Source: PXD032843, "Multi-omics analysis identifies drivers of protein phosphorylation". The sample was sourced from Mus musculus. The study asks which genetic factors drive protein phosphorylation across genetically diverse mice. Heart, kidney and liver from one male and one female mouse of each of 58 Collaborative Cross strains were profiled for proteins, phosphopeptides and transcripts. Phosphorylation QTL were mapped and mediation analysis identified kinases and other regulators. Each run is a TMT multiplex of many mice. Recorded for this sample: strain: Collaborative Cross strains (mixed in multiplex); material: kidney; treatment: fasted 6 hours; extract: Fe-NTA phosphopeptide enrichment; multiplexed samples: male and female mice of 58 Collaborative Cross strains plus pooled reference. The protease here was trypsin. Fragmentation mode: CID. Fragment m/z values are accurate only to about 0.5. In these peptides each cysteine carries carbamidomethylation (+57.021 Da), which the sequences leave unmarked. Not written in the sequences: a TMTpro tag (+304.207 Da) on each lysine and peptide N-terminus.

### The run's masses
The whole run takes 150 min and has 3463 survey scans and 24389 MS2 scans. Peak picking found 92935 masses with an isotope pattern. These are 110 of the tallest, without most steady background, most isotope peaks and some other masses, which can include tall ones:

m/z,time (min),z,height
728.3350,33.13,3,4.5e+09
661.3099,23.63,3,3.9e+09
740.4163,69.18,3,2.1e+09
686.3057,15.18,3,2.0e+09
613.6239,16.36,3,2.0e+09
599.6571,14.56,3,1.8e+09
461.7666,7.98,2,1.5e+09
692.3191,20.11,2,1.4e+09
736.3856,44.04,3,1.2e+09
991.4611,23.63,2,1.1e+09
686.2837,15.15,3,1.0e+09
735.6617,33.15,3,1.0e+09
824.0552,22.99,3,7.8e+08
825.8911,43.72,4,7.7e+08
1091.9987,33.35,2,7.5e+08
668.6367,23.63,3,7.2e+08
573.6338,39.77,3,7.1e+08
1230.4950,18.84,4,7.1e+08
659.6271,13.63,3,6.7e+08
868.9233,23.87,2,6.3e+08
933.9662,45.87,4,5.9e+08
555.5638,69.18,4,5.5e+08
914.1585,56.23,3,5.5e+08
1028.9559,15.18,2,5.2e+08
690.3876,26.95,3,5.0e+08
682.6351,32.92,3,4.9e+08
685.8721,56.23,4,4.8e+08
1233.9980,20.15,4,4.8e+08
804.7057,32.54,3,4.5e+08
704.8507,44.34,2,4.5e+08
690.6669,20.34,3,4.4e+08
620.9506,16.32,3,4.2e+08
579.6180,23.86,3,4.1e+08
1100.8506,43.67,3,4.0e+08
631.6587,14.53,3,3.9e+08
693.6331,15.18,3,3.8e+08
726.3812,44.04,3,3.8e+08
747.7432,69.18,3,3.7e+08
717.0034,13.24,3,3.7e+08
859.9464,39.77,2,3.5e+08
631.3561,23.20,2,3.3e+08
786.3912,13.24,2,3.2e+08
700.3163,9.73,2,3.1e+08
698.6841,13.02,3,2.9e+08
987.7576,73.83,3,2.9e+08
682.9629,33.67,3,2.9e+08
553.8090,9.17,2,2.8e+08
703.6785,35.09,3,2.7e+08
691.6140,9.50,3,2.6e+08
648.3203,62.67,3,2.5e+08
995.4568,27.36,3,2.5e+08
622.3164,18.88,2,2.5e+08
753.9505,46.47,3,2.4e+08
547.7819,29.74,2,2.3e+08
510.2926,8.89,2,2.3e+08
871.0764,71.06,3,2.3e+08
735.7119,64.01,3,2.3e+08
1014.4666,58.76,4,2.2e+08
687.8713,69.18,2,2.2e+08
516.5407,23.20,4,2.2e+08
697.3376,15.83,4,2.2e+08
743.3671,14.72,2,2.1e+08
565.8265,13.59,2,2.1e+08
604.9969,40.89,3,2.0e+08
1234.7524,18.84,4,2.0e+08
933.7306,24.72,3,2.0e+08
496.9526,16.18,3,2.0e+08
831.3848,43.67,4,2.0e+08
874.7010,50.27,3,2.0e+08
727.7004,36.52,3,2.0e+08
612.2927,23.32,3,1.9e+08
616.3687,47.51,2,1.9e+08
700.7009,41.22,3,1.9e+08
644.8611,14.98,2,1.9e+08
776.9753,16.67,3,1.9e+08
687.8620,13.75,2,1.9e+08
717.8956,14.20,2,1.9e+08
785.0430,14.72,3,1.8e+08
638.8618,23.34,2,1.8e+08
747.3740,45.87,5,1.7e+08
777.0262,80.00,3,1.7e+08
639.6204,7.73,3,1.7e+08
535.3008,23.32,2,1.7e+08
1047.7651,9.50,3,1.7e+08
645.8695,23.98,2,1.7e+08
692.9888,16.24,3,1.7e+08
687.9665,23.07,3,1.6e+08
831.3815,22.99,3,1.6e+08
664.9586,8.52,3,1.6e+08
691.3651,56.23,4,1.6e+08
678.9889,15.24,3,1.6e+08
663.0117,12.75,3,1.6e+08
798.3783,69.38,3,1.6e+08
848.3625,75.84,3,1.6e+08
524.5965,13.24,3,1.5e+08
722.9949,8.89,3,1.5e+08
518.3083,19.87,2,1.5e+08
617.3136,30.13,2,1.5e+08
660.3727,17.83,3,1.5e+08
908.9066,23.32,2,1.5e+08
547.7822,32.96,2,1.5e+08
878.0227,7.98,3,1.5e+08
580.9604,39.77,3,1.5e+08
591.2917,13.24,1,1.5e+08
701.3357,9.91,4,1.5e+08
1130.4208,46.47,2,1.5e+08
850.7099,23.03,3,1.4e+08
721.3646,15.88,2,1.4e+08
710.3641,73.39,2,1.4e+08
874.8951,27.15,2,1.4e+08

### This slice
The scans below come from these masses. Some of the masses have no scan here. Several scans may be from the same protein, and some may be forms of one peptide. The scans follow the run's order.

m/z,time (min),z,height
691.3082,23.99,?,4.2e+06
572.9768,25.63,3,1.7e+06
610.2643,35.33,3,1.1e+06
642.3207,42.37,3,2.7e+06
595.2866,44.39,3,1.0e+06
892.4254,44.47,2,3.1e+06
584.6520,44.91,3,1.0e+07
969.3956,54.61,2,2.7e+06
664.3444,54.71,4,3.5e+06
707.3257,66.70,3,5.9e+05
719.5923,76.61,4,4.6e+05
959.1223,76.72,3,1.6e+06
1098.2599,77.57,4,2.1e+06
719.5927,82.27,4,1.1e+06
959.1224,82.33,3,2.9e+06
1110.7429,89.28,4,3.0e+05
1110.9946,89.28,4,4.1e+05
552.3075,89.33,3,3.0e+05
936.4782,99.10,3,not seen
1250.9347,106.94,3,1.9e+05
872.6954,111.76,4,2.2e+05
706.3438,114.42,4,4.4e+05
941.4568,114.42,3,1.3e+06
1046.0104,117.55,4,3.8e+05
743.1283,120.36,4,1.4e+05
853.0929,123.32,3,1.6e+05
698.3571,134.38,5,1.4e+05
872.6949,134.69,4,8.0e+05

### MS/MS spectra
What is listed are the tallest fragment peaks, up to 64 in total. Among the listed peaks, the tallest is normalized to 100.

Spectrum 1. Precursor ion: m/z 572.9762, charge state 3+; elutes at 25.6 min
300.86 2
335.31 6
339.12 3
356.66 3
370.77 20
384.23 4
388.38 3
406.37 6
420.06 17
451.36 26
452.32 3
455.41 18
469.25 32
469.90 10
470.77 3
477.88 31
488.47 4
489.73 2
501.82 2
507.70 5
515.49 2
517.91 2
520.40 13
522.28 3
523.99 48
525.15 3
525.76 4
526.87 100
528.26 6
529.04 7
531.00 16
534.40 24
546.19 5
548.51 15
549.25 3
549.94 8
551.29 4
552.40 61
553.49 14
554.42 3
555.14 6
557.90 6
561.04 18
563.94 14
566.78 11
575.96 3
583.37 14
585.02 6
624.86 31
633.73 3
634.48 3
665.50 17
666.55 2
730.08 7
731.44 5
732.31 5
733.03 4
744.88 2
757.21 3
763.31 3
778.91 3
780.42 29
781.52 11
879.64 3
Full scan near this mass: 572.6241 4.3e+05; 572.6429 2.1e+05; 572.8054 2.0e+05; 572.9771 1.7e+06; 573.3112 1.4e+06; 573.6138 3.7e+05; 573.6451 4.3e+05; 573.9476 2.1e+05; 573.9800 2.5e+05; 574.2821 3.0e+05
Annotated peaks: b4-H3PO4++ = 335.31, b5-H3PO4++ = 370.77, b5++ = 420.06, y1 = 451.36, y1 iso1 = 452.32, b6++ = 469.25, b7-H3PO4++ = 477.88, b7++ = 526.87, b8-H3PO4++ or y2-H2O = 534.40, y2 = 552.40, y2 iso1 = 553.49, b8++ = 583.37, b9-H3PO4++ = 585.02, b9-H2O++ = 624.86, y3 = 665.50, y3 iso1 = 666.55, y4 = 780.42, y4 iso1 = 781.52, y5 = 879.64
Interpretation: ASHS(ph)AVDITK
ID confidence: 0.55
Other possibilities: AS(ph)HSAVDITK 0.40
Positional isomers that this scan does not fully resolve.

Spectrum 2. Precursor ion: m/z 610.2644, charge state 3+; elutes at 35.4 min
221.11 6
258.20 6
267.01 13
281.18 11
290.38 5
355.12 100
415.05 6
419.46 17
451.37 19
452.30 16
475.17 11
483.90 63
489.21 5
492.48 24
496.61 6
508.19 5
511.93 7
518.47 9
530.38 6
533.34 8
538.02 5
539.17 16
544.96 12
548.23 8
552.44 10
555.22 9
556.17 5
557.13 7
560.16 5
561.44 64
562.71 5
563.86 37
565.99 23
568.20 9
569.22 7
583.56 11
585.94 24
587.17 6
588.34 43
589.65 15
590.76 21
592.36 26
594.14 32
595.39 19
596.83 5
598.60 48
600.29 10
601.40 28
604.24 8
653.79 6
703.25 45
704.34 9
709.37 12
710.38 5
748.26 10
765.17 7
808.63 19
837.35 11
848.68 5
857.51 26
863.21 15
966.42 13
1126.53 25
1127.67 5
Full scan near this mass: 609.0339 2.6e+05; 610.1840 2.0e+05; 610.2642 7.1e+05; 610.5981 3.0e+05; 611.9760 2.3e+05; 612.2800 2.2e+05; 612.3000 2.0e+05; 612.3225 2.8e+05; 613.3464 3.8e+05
Annotated peaks: b5++ = 483.90, y5-H3PO4 = 508.19, b6++ = 563.86, y6 = 703.25, y6 iso1 = 704.34, b3 = 709.37, b3 iso1 = 710.38, b11-H3PO4++ = 808.63, b4 = 837.35, b11++ = 857.51, y7 = 863.21, b5 = 966.42, b6 = 1126.53, b6 iso1 = 1127.67
Interpretation: FQEQECPPS(ph)PEP
ID confidence: 0.99
Other possibilities: nothing close

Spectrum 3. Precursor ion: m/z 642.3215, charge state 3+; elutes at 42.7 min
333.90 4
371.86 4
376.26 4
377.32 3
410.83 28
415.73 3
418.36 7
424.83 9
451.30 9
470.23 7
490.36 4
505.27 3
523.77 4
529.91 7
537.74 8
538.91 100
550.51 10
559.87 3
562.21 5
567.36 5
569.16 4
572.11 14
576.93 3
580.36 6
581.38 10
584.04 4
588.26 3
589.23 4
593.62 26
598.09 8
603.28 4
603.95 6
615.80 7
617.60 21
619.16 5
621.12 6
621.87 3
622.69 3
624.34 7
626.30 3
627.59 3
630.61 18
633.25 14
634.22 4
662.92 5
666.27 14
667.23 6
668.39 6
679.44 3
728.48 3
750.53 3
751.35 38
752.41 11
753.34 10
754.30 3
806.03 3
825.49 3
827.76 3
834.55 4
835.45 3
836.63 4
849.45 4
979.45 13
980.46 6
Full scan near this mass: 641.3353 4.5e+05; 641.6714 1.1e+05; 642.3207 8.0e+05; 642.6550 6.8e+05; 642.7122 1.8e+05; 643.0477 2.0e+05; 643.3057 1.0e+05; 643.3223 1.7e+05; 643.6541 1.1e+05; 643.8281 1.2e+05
Annotated peaks: b5-H3PO4++ = 424.83, y4 = 470.23, y9++ = 490.36, b2 = 505.27, b7-H3PO4++ = 537.74, y10++ = 538.91, y11-H3PO4++ = 580.36, b8-H3PO4++ = 581.38, b8++ = 630.61, y6 = 666.27, y6 iso1 = 667.23, b3 = 668.39, b4-H3PO4 = 751.35, b4-H3PO4 iso1 = 752.41, b4 = 849.45, y9 = 979.45, y9 iso1 = 980.46
Interpretation: ISYT(ph)PPESPVASHR
ID confidence: 0.98
Other possibilities: nothing close

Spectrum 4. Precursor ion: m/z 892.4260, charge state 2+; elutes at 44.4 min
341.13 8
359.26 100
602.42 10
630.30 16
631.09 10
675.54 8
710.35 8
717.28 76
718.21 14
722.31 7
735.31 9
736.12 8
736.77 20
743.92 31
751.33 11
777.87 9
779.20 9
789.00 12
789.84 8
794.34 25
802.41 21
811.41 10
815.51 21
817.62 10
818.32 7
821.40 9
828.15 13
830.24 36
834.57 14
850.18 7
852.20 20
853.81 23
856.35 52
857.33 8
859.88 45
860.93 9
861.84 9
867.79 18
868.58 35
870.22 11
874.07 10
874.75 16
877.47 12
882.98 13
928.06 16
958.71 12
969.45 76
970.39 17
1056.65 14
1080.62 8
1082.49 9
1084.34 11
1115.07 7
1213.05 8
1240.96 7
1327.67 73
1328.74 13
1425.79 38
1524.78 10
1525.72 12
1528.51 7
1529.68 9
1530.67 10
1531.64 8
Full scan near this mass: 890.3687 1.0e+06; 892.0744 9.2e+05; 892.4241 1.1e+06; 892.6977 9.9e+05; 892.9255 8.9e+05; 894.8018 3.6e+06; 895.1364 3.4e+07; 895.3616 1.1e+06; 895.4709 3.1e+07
Annotated peaks: y3-H2O = 341.13, y3 = 359.26, b3-H3PO4 = 602.42, y6 = 630.30, b4-H3PO4 = 717.28, b4-H3PO4 iso1 = 718.21, b4 = 815.51, b5-H3PO4 = 830.24, y8 = 856.35, y8 iso1 = 857.33, y9 = 969.45, y9 iso1 = 970.39, b7-H3PO4 = 1056.65, y10 = 1084.34, b10-H3PO4 = 1327.67, b10-H3PO4 iso1 = 1328.74, b10 = 1425.79
Interpretation: S(ph)VEDLPEGVDPSR
ID confidence: 0.99
Other possibilities: nothing close

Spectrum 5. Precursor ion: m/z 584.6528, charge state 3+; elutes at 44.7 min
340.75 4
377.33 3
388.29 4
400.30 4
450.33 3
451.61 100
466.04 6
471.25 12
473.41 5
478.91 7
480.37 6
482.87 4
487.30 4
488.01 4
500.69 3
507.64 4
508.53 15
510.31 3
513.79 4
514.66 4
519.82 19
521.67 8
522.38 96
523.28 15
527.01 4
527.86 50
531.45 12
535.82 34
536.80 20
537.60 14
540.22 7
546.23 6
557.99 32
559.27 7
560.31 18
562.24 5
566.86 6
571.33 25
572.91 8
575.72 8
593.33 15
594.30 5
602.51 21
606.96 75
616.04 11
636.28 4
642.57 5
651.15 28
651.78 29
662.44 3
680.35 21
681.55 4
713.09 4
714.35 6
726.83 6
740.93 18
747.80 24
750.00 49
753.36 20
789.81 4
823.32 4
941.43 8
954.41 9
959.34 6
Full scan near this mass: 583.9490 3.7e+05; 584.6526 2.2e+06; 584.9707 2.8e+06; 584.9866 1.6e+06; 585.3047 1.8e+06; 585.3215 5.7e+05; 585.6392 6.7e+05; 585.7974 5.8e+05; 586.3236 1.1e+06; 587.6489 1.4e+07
Annotated peaks: y1 = 451.61, b6-H2O++ = 471.25, y2 = 522.38, y2 iso1 = 523.28, b7-H2O++ = 527.86, b8-H3PO4++ = 531.45, b9-H3PO4++ = 566.86, b8-H2O++ = 571.33, y3 = 593.33, y3 iso1 = 594.30, b10-H3PO4++ = 602.51, b9-H2O++ = 606.96, b9++ = 616.04, b10++ = 651.78, y4-H2O = 662.44, y4 = 680.35, y4 iso1 = 681.55, b6 = 959.34
Interpretation: TIS(ph)DGTISAAK
ID confidence: 0.80
Other possibilities: T(ph)ISDGTISAAK 0.15; TISDGT(ph)ISAAK 0.05
Positional isomers that this scan does not fully resolve.

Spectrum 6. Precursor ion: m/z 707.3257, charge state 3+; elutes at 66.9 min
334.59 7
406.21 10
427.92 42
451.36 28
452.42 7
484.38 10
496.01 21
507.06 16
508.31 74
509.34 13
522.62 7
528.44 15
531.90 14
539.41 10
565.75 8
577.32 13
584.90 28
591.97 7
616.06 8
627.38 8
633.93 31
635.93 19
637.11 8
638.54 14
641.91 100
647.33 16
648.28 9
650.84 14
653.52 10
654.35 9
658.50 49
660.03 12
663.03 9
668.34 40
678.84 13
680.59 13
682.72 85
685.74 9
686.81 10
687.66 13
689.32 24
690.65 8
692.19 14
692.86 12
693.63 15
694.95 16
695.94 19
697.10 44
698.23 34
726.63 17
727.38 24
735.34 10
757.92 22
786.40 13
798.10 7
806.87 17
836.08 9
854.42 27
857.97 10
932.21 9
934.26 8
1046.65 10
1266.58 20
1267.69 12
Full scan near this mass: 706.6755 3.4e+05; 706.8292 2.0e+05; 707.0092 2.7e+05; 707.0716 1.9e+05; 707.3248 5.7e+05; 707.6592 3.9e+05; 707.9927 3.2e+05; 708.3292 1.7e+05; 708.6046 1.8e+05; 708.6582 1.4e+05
Annotated peaks: y3++ = 334.59, b1 = 406.21, y4++ = 427.92, y1 = 451.36, y1 iso1 = 452.42, y5++ = 484.38, b5++ = 496.01, y2 = 508.31, y2 iso1 = 509.34, b6-H3PO4++ = 528.44, y6++ = 565.75, b6++ = 577.32, b7-H3PO4++ = 584.90, b7++ = 633.93, y3 = 668.34, b9-H3PO4++ = 757.92, b10-H3PO4++ = 786.40, b9++ = 806.87, y4 = 854.42, y10++ = 857.97, b7 = 1266.58, b7 iso1 = 1267.69
Interpretation: TPS(ph)CCYLWCGK
ID confidence: 0.80
Other possibilities: T(ph)PSCCYLWCGK 0.10
Positional isomers that this scan does not fully resolve.

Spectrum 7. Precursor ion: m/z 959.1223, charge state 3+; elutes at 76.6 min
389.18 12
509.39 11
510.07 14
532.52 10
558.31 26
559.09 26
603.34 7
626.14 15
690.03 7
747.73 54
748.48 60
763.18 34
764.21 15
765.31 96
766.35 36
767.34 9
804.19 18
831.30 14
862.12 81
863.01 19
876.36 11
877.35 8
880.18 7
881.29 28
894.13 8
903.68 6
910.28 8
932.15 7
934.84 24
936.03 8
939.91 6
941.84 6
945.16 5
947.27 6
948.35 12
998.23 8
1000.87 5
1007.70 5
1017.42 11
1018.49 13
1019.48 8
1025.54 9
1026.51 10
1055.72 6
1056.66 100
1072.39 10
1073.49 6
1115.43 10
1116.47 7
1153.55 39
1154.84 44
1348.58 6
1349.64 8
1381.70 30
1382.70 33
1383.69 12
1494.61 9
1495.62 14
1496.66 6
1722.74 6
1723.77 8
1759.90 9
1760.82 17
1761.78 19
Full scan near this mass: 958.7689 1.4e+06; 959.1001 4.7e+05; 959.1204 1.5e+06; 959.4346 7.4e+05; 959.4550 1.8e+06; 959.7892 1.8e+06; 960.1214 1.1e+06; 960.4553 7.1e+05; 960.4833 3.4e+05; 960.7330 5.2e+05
Annotated peaks: y6 = 603.34, y14++ = 747.73, y7 = 763.18, y7 iso1 = 764.21, b4 = 765.31, b4 iso1 = 766.35, y15-H2O++ = 804.19, y16++ = 862.12, y8 = 876.36, y8 iso1 = 877.35, b14-H2O++ = 941.84, b15++ = 1000.87, b6 = 1025.54, y19++ = 1055.72, b16++ = 1056.66, y10 = 1072.39, y10 iso1 = 1073.49, b7 = 1153.55, b9 = 1381.70, y14 = 1494.61, y16 = 1722.74
Interpretation: VM(ox)TIPYQPMPASS(ph)PVICAGGQDR
ID confidence: 0.85
Other possibilities: VM(ox)TIPYQPMPAS(ph)SPVICAGGQDR 0.10
Positional isomers that this scan does not fully resolve.

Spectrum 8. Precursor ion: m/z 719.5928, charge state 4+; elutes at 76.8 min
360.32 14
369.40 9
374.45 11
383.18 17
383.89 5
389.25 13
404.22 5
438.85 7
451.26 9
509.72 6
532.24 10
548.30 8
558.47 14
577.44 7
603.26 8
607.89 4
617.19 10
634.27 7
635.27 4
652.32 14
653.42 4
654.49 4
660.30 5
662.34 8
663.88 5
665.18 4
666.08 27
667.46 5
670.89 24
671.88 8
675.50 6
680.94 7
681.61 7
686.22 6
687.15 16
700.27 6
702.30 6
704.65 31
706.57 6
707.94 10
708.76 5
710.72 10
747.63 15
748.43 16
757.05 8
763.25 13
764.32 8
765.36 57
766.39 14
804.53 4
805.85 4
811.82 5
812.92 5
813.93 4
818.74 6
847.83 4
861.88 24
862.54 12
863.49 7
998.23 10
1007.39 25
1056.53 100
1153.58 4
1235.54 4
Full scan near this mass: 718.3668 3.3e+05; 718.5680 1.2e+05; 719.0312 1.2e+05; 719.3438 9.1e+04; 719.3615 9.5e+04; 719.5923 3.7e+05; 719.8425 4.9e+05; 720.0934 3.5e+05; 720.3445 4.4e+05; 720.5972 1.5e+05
The same neutral mass as scan 7, in a different charge state and at about the same time. Shared peaks include that scan's b4, b7, y6, y7, y14++ and y16++.
Annotated peaks: b4++ = 383.18, b1 = 404.22, y5 = 532.24, y6 = 603.26, b3 = 652.32, b3 iso1 = 653.42, y12++ = 663.88, y14++ = 747.63, y7 = 763.25, b4 = 765.36, b4 iso1 = 766.39, y16++ = 861.88, b5 = 862.54, b5 iso1 = 863.49, b7 = 1153.58
Interpretation: VM(ox)TIPYQPMPASS(ph)PVICAGGQDR
ID confidence: 0.90
Other possibilities: VM(ox)TIPYQPMPAS(ph)SPVICAGGQDR 0.10
Positional isomers that this scan does not fully resolve.

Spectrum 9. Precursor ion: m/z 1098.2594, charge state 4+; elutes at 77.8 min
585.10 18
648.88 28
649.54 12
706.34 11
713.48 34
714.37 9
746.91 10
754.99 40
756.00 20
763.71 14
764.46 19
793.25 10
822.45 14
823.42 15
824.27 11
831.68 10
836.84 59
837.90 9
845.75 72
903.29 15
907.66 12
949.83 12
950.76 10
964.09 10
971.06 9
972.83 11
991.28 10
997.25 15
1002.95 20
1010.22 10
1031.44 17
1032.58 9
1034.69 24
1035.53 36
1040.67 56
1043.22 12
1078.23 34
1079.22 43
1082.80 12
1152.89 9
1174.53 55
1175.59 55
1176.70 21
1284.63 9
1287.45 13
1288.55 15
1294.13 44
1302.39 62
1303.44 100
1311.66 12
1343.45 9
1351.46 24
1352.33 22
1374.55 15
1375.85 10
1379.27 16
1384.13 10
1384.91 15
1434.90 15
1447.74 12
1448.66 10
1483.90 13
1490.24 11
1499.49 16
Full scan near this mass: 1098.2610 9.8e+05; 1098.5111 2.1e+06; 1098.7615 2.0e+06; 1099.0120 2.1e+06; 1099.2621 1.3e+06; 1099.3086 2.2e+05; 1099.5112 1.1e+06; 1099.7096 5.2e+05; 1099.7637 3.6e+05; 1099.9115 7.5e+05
Annotated peaks: b7++ = 585.10, b8++ = 648.88, b9++ or y18+++ = 713.48, b11++ = 845.75, y7 = 903.29, b6 = 1031.44, b6 iso1 = 1032.58, b23+++ = 1035.53, b16-H3PO4++ = 1078.23, y10 = 1174.53, b17++ = 1175.59, y11 = 1287.45, y22++ or y23-H3PO4++ = 1302.39, y23++ = 1351.46, y12 = 1447.74, y12 iso1 = 1448.66
Interpretation: LQQENNHQETYPLSVS(ph)PVENNHCLPSSPWQESTR
ID confidence: 0.75
Other possibilities: LQQENNHQETYPLS(ph)VSPVENNHCLPSSPWQESTR 0.20
Positional isomers that this scan does not fully resolve.

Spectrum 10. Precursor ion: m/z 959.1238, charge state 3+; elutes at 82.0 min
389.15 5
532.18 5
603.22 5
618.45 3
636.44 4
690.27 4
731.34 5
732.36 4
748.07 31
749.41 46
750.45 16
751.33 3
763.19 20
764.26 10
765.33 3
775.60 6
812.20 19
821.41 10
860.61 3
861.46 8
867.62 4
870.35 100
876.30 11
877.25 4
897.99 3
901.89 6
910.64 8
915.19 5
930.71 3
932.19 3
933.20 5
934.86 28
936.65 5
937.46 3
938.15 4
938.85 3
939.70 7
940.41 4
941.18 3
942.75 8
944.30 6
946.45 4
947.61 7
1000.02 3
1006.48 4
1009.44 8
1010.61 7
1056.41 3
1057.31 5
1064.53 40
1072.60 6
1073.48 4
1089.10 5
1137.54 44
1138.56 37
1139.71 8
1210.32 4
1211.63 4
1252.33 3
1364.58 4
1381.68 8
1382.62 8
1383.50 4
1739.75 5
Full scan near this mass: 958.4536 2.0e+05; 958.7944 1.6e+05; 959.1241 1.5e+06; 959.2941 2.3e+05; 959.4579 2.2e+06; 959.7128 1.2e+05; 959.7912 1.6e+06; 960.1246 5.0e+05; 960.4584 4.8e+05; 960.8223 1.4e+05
The same precursor as scan 7, but 5 min later. A modification may sit on another residue here, which would move the fragments between the two sites. The peaks in common include scan 7's b9, y6, y7, y8 and y14++.
Annotated peaks: y5 = 532.18, y6 = 603.22, b3 = 636.44, b4-H2O = 731.34, y14++ = 748.07, b4 = 749.41, b4 iso1 = 750.45, y7 = 763.19, y7 iso1 = 764.26, y15-H2O++ = 812.20, y15++ = 821.41, y16++ = 870.35, y8 = 876.30, y8 iso1 = 877.25, b14-H3PO4++ = 901.89, b6 = 1009.44, b6 iso1 = 1010.61, b7 = 1137.54, b7 iso1 = 1138.56, b9-NH3 = 1364.58, b9 = 1381.68, b9 iso1 = 1382.62
Interpretation: VMTIPYQPM(ox)PASS(ph)PVICAGGQDR
ID confidence: 0.85
Other possibilities: VMTIPYQPM(ox)PAS(ph)SPVICAGGQDR 0.10
Positional isomers that this scan does not fully resolve.

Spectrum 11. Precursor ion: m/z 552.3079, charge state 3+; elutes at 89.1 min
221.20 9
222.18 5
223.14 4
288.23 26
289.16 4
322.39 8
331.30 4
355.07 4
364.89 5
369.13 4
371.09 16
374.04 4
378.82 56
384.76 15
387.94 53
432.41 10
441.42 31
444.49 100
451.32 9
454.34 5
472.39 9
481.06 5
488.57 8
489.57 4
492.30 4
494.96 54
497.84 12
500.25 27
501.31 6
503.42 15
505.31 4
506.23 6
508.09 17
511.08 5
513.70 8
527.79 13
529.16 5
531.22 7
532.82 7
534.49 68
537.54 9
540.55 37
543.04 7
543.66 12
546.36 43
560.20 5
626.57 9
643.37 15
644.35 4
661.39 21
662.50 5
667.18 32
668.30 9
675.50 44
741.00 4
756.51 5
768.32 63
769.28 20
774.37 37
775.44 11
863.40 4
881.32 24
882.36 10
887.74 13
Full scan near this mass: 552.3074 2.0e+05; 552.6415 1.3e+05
Annotated peaks: y2 = 288.23, y6++ = 384.76, y7-H2O++ = 432.41, y7++ = 441.42, b6++ = 444.49, b7++ = 494.96, y8++ = 497.84, y4 = 500.25, y4 iso1 = 501.31, parent-H2O+++ = 546.36, b3 = 560.20, b4-H2O = 643.37, b4-H2O iso1 = 644.35, b4 = 661.39, b4 iso1 = 662.50, y5 = 667.18, y5 iso1 = 668.30, b10-H2O++ = 675.50, b11++ = 741.00, b5-H2O = 756.51, y6 = 768.32, y6 iso1 = 769.28, b5 = 774.37, b5 iso1 = 775.44, y7 = 881.32, y7 iso1 = 882.36, b6 = 887.74
Interpretation: IAATILTS(ph)PDLR
ID confidence: 0.98
Other possibilities: nothing close

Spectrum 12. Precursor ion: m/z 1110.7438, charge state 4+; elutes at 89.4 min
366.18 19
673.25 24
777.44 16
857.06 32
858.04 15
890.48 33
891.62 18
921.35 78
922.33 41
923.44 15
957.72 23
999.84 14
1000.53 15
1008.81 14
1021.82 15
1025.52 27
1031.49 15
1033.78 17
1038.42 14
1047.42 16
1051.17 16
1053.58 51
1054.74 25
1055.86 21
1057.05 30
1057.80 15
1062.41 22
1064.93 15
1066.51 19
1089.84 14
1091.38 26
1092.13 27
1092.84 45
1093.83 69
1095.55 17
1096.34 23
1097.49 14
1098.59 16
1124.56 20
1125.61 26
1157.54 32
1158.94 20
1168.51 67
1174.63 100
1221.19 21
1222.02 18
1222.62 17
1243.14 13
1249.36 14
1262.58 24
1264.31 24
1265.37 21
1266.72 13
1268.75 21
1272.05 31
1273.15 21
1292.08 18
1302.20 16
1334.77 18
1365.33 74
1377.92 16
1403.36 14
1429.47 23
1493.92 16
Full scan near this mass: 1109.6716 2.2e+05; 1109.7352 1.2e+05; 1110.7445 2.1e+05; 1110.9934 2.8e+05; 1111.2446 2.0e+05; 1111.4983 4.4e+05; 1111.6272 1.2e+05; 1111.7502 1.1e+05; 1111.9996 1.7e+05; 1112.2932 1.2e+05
Annotated peaks: b4 = 777.44, b12++ = 857.06, b5 = 890.48, b5 iso1 = 891.62, y7 = 921.35, y7 iso1 = 922.33, a6 = 1025.52, y8-H2O = 1031.49, b6 = 1053.58, b6 iso1 = 1054.74, y18++ = 1092.84, b7 = 1124.56, b18-H2O++ = 1168.51, b20-H2O++ = 1268.75, y21++ = 1272.05, y11 = 1429.47
Interpretation: LMEVLYASDEQEGQTEEPEAEEQAHDQQPQQQEEY
ID confidence: 0.90
Other possibilities: nothing close

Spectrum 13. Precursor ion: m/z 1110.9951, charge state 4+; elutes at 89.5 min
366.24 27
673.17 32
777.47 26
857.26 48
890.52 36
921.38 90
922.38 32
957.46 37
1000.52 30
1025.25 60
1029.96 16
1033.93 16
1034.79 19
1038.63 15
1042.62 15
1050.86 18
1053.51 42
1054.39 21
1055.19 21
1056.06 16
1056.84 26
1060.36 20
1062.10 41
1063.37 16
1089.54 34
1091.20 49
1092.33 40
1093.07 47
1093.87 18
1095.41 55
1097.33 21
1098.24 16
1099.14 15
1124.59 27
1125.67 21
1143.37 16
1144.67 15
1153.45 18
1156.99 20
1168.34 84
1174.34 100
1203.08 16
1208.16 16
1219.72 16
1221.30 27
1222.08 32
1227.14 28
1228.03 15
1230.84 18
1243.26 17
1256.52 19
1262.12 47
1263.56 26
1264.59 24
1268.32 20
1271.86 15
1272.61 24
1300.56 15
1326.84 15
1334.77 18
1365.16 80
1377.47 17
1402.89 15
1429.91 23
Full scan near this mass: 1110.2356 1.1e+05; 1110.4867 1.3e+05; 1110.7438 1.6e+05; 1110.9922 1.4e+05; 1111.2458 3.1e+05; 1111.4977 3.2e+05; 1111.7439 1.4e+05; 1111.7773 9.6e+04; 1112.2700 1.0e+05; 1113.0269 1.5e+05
Annotated peaks: b4 = 777.47, b5 = 890.52, y7 = 921.38, y7 iso1 = 922.38, b6 = 1053.51, b6 iso1 = 1054.39, b7 = 1124.59, b7 iso1 = 1125.67, y19++ = 1156.99
Interpretation: LMEVLYASDEQEGQTEEPEAEEQAHDQQPQQQEEY picked at isotope +1
ID confidence: 0.85
Other possibilities: nothing close

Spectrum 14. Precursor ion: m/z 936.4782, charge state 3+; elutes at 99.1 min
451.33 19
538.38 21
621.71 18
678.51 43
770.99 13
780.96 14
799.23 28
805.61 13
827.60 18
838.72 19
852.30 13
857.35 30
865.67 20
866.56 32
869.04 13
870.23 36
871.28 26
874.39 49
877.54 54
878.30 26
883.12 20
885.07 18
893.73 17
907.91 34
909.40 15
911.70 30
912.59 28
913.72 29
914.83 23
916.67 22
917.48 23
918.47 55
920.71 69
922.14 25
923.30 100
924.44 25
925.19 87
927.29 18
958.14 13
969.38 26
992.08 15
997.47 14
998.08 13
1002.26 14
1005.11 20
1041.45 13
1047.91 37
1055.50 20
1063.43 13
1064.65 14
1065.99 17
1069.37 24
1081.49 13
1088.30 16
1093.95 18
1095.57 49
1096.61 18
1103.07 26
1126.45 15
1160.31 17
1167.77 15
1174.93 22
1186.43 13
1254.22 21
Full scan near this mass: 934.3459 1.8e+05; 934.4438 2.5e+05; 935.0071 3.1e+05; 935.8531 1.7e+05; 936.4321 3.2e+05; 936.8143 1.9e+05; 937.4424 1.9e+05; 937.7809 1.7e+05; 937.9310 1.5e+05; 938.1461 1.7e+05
Annotated peaks: y1 = 451.33, y2 = 538.38, y4 = 799.23, y5-H2O or a6 = 852.30, y13++ = 857.35, y5 = 870.23, y5 iso1 = 871.28, b14++ = 877.54, b15-H3PO4++ = 885.07, y14++ or b16-H3PO4++ = 920.71, b16++ = 969.38, b17++ = 1005.11, b18++ = 1055.50, b8 = 1095.57, b8 iso1 = 1096.61
Interpretation: TSGSQDSQPS(ph)PLALLAATCSK
ID confidence: 0.80
Other possibilities: nothing close

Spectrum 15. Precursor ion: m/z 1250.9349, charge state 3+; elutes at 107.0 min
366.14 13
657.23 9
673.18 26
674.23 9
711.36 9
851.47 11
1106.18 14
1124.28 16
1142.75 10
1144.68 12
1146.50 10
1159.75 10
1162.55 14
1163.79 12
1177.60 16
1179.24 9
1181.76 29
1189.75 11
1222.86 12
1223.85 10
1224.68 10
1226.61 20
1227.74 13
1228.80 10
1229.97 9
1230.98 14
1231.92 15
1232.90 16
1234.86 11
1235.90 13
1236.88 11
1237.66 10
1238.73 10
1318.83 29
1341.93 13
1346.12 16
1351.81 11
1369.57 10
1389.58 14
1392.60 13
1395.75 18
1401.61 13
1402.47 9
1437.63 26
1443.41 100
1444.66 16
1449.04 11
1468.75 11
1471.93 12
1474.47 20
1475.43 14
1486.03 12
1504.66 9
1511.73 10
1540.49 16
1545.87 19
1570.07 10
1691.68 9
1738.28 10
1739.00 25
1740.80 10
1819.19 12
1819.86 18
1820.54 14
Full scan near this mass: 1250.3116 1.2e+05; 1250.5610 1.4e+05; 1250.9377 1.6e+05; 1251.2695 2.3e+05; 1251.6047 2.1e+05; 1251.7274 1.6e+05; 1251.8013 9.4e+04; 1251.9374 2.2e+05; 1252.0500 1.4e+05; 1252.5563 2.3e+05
Annotated peaks: y6 = 711.36, y8-H3PO4 = 851.47, b16++ = 1124.28, y10-NH3 = 1146.50, y11-H3PO4 = 1162.55, b17++ = 1181.76, y23++ = 1369.57, y12 = 1389.58, b21++ = 1401.61, b22++ = 1437.63, b10 = 1468.75, b23-H3PO4++ = 1471.93, y13 = 1504.66, b23-H2O++ = 1511.73, b25-H3PO4++ = 1570.07, b27++ = 1740.80
Interpretation: LEHLESQVLDEQTYQEDEPTIAS(ph)PVGWPR
ID confidence: 0.90
Other possibilities: nothing close

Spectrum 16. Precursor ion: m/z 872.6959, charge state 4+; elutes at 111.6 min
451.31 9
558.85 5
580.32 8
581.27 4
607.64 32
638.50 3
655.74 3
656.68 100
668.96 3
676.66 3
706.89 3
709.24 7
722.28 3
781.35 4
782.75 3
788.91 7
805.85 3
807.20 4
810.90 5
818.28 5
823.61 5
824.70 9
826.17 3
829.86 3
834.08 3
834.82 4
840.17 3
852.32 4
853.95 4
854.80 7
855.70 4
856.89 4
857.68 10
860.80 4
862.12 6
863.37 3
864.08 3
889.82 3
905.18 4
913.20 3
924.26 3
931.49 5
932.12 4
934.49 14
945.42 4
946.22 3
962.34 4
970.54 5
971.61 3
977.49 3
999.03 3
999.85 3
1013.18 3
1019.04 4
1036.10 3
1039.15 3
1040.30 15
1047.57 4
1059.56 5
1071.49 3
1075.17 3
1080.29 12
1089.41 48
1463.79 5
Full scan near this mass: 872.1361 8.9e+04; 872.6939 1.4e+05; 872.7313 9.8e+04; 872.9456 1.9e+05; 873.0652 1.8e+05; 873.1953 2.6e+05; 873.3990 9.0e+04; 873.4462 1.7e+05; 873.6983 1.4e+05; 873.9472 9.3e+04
Annotated peaks: y1 = 451.31, y8-H3PO4++ = 558.85, y8++ or y9-H3PO4++ = 607.64, y9++ or y10-H3PO4++ = 656.68, y12++ = 810.90, b13-H2O++ = 824.70, b6 = 931.49, b15++ = 934.49, b7 = 1059.56, b18-H2O++ = 1080.29, b18++ = 1089.41, b11 = 1463.79
Interpretation: EAEALLQSM(ox)GLTTDSPIVPPPMS(ph)PSSK
ID confidence: 0.90
Other possibilities: nothing close

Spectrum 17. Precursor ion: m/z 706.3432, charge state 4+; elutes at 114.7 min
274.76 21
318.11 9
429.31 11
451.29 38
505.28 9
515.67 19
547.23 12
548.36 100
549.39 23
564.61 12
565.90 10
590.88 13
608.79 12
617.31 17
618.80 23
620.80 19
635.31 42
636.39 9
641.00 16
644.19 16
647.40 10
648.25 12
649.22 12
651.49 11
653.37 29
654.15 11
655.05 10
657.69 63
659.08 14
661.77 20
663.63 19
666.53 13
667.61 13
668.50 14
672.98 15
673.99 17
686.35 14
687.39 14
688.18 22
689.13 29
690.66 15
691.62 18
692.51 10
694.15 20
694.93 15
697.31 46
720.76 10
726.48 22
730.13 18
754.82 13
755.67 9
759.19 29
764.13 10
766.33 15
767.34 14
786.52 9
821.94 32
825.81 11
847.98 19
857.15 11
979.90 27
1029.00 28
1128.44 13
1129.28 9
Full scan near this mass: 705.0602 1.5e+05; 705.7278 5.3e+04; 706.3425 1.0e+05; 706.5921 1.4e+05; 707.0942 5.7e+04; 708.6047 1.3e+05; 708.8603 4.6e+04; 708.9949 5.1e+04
Annotated peaks: y1 = 451.29, b2 = 505.28, y2 = 548.36, y2 iso1 = 549.39, y3 = 635.31, y3 iso1 = 636.39, y9++ or a4 = 647.40, b9++ = 657.69, y11++ = 754.82, y4 = 766.33, b12++ = 821.94, y12++ = 847.98, b16-H3PO4++ or b15++ = 979.90, b16++ = 1029.00, b8 = 1128.44, b8 iso1 = 1129.28
Interpretation: AELGNS(ph)GDWSQIADEVMSPK
ID confidence: 0.99
Other possibilities: nothing close

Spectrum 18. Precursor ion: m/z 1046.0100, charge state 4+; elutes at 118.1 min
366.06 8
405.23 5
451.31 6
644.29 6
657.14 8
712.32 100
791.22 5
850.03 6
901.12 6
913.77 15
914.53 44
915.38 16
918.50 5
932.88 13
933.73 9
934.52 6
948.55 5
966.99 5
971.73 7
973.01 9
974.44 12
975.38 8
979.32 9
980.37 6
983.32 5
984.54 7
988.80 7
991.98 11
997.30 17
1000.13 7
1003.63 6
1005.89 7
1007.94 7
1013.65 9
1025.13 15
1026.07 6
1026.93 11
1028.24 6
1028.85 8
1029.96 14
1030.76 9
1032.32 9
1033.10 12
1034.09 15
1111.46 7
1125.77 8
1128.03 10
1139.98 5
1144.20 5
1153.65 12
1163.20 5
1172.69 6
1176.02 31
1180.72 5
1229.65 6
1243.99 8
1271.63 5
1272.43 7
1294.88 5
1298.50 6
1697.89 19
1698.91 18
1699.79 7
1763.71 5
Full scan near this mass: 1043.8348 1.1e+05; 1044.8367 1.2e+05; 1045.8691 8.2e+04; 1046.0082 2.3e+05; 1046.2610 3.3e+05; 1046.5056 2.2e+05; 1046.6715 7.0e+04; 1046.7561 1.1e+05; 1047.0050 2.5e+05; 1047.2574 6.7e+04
Annotated peaks: none
Interpretation: no reliable match

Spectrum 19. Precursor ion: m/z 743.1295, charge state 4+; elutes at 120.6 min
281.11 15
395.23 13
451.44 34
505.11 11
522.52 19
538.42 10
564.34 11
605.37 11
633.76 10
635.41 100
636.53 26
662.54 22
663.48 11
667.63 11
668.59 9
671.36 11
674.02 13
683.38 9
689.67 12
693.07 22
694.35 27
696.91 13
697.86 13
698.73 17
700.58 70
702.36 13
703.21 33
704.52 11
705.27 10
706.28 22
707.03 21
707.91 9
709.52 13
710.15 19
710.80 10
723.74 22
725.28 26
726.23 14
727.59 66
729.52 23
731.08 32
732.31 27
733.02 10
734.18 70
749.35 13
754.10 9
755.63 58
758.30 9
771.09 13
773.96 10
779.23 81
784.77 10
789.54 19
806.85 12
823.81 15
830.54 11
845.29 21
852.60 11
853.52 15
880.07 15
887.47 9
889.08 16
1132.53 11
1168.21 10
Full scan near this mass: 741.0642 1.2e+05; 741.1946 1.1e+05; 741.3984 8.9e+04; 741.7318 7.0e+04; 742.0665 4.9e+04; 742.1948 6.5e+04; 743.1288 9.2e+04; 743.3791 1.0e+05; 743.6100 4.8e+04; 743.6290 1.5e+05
Annotated peaks: none
Interpretation: not identified

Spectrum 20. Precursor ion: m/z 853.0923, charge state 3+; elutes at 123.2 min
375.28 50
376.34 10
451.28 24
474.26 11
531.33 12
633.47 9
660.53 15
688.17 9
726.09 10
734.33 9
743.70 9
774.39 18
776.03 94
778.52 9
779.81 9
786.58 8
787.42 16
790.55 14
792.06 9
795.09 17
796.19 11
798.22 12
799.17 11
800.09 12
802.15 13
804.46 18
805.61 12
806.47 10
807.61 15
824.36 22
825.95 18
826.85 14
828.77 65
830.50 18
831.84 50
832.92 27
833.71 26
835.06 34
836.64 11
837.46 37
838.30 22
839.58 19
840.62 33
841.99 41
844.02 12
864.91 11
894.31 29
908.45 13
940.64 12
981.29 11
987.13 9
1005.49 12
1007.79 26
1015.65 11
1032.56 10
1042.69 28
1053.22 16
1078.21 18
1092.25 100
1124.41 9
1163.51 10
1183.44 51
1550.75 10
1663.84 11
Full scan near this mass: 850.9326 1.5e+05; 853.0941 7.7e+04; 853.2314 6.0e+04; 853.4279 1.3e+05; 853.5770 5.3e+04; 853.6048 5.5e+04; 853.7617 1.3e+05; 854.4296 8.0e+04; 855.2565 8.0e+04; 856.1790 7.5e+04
Annotated peaks: y3 = 375.28, y4 = 474.26, y5 = 531.33, y6 = 660.53, b5 = 774.39, b11++ = 776.03, y7 = 807.61, y8 = 894.31, b14-H2O++ = 940.64, b7 = 1032.56, b16++ = 1042.69, b17++ = 1092.25, b8 = 1163.51, b19-H2O++ = 1183.44, b11 = 1550.75, b12 = 1663.84
Interpretation: AVAEVEEMCNILSM(ox)EGVTVR
ID confidence: 0.90
Other possibilities: nothing close

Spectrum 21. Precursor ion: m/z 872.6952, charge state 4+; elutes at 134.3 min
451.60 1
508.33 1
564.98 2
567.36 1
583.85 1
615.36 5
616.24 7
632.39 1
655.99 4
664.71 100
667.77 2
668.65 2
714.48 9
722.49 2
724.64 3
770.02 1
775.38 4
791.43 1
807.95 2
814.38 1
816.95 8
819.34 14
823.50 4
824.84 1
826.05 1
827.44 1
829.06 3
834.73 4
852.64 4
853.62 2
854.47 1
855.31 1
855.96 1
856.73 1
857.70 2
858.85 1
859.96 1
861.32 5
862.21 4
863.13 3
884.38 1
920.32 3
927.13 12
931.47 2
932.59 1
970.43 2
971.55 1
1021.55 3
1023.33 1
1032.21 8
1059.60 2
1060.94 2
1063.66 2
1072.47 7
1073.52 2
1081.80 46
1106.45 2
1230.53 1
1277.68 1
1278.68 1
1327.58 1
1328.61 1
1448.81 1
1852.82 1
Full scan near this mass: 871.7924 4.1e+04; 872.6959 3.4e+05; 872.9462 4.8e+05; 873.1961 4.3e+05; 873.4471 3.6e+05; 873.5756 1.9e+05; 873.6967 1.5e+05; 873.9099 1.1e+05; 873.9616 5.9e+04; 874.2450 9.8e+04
Annotated peaks: y9-H3PO4++ = 615.36, y9++ or y10-H3PO4++ = 664.71, y4 = 722.49, y5-H3PO4 = 791.43, y12++ = 819.34, y14++ = 920.32, b7 = 1059.60
Interpretation: EAEALLQSMGLTTDSPIVPPPM(ox)S(ph)PSSK
ID confidence: 0.95
Other possibilities: nothing close

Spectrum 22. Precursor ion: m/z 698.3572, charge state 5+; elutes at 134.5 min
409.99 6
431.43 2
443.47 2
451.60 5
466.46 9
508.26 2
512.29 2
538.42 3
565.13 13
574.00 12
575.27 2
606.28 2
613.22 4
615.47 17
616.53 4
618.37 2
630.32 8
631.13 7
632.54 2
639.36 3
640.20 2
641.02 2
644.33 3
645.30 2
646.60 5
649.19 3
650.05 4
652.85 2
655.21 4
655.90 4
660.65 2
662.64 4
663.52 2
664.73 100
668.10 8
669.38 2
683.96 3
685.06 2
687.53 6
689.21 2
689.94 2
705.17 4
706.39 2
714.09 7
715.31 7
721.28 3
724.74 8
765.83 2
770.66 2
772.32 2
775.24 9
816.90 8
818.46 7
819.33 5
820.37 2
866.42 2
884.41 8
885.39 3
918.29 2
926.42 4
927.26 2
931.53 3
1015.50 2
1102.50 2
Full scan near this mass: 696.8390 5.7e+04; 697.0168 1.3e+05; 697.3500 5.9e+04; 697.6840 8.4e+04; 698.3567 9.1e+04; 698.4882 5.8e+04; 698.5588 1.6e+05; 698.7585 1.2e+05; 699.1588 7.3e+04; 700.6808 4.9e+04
Annotated peaks: b6++ = 466.46, y2 = 538.42, b8++ = 574.00, a3 = 606.28, y9-H3PO4++ = 615.47, y9++ or y10-H3PO4++ = 664.73, b10++ = 668.10, b12++ = 775.24, b5 = 818.46, b6 = 931.53
Interpretation: EAEALLQSMGLTTDSPIVPPPM(ox)S(ph)PSSK
ID confidence: 0.75
Other possibilities: EAEALLQSMGLTTDSPIVPPPM(ox)SPSS(ph)K 0.05; EAEALLQSMGLTTDSPIVPPPM(ox)SPS(ph)SK 0.05
Positional isomers that this scan does not fully resolve.

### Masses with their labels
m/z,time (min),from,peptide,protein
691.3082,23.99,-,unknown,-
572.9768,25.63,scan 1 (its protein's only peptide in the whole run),ASHS(ph)AVDITK (site uncertain),Gphn (rests on one peptide)
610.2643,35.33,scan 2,FQEQECPPS(ph)PEP,Rras2
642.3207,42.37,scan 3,ISYT(ph)PPESPVASHR,Etv6
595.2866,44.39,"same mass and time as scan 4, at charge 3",S(ph)VEDLPEGVDPSR,Vil1
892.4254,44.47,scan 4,S(ph)VEDLPEGVDPSR,Vil1
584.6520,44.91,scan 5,TIS(ph)DGTISAAK (site uncertain),Fnbp1l
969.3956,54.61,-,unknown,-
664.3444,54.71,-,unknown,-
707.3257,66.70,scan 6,TPS(ph)CCYLWCGK (site uncertain),Vil1
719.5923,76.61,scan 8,VM(ox)TIPYQPMPASS(ph)PVICAGGQDR (site uncertain),Pcbp1
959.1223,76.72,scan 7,VM(ox)TIPYQPMPASS(ph)PVICAGGQDR (site uncertain),Pcbp1
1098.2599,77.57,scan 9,LQQENNHQETYPLSVS(ph)PVENNHCLPSSPWQESTR (site uncertain),Etv6
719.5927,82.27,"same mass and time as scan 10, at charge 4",VMTIPYQPM(ox)PASS(ph)PVICAGGQDR (site uncertain),Pcbp1
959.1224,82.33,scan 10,VMTIPYQPM(ox)PASS(ph)PVICAGGQDR (site uncertain),Pcbp1
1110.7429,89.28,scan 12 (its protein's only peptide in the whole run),LMEVLYASDEQEGQTEEPEAEEQAHDQQPQQQEEY,Mapre2 (rests on one peptide)
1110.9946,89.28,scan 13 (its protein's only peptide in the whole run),LMEVLYASDEQEGQTEEPEAEEQAHDQQPQQQEEY picked at isotope +1,Mapre2 (rests on one peptide)
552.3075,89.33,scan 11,IAATILTS(ph)PDLR,Got2
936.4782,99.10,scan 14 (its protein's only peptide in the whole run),TSGSQDSQPS(ph)PLALLAATCSK (uncertain),"Sp4, if the peptide is right (rests on one peptide)"
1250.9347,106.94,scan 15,LEHLESQVLDEQTYQEDEPTIAS(ph)PVGWPR,Etv6
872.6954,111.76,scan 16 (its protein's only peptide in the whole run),EAEALLQSM(ox)GLTTDSPIVPPPMS(ph)PSSK,Dync1i2 (rests on one peptide)
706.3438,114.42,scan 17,AELGNS(ph)GDWSQIADEVMSPK,Vil1
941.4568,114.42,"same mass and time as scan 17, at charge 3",AELGNS(ph)GDWSQIADEVMSPK,Vil1
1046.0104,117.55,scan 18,unknown,-
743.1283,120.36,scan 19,unknown,-
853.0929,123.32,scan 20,AVAEVEEMCNILSM(ox)EGVTVR,Gatm
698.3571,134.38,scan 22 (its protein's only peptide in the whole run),EAEALLQSMGLTTDSPIVPPPM(ox)S(ph)PSSK (site uncertain),Dync1i2 (rests on one peptide)
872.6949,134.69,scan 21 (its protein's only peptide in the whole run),EAEALLQSMGLTTDSPIVPPPM(ox)S(ph)PSSK,Dync1i2 (rests on one peptide)

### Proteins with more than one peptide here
- Scans 3, 9 and 15: 3 peptides of Transcription factor ETV6 (Etv6, P97360). These scans cover residues 15-28, 225-258 and 430-458 of its 485 residues.
- Scans 4, 6 and 17: 3 peptides of Villin-1 (Vil1, Q62468). These scans cover residues 550-560, 730-749 and 776-788 of its 827 residues.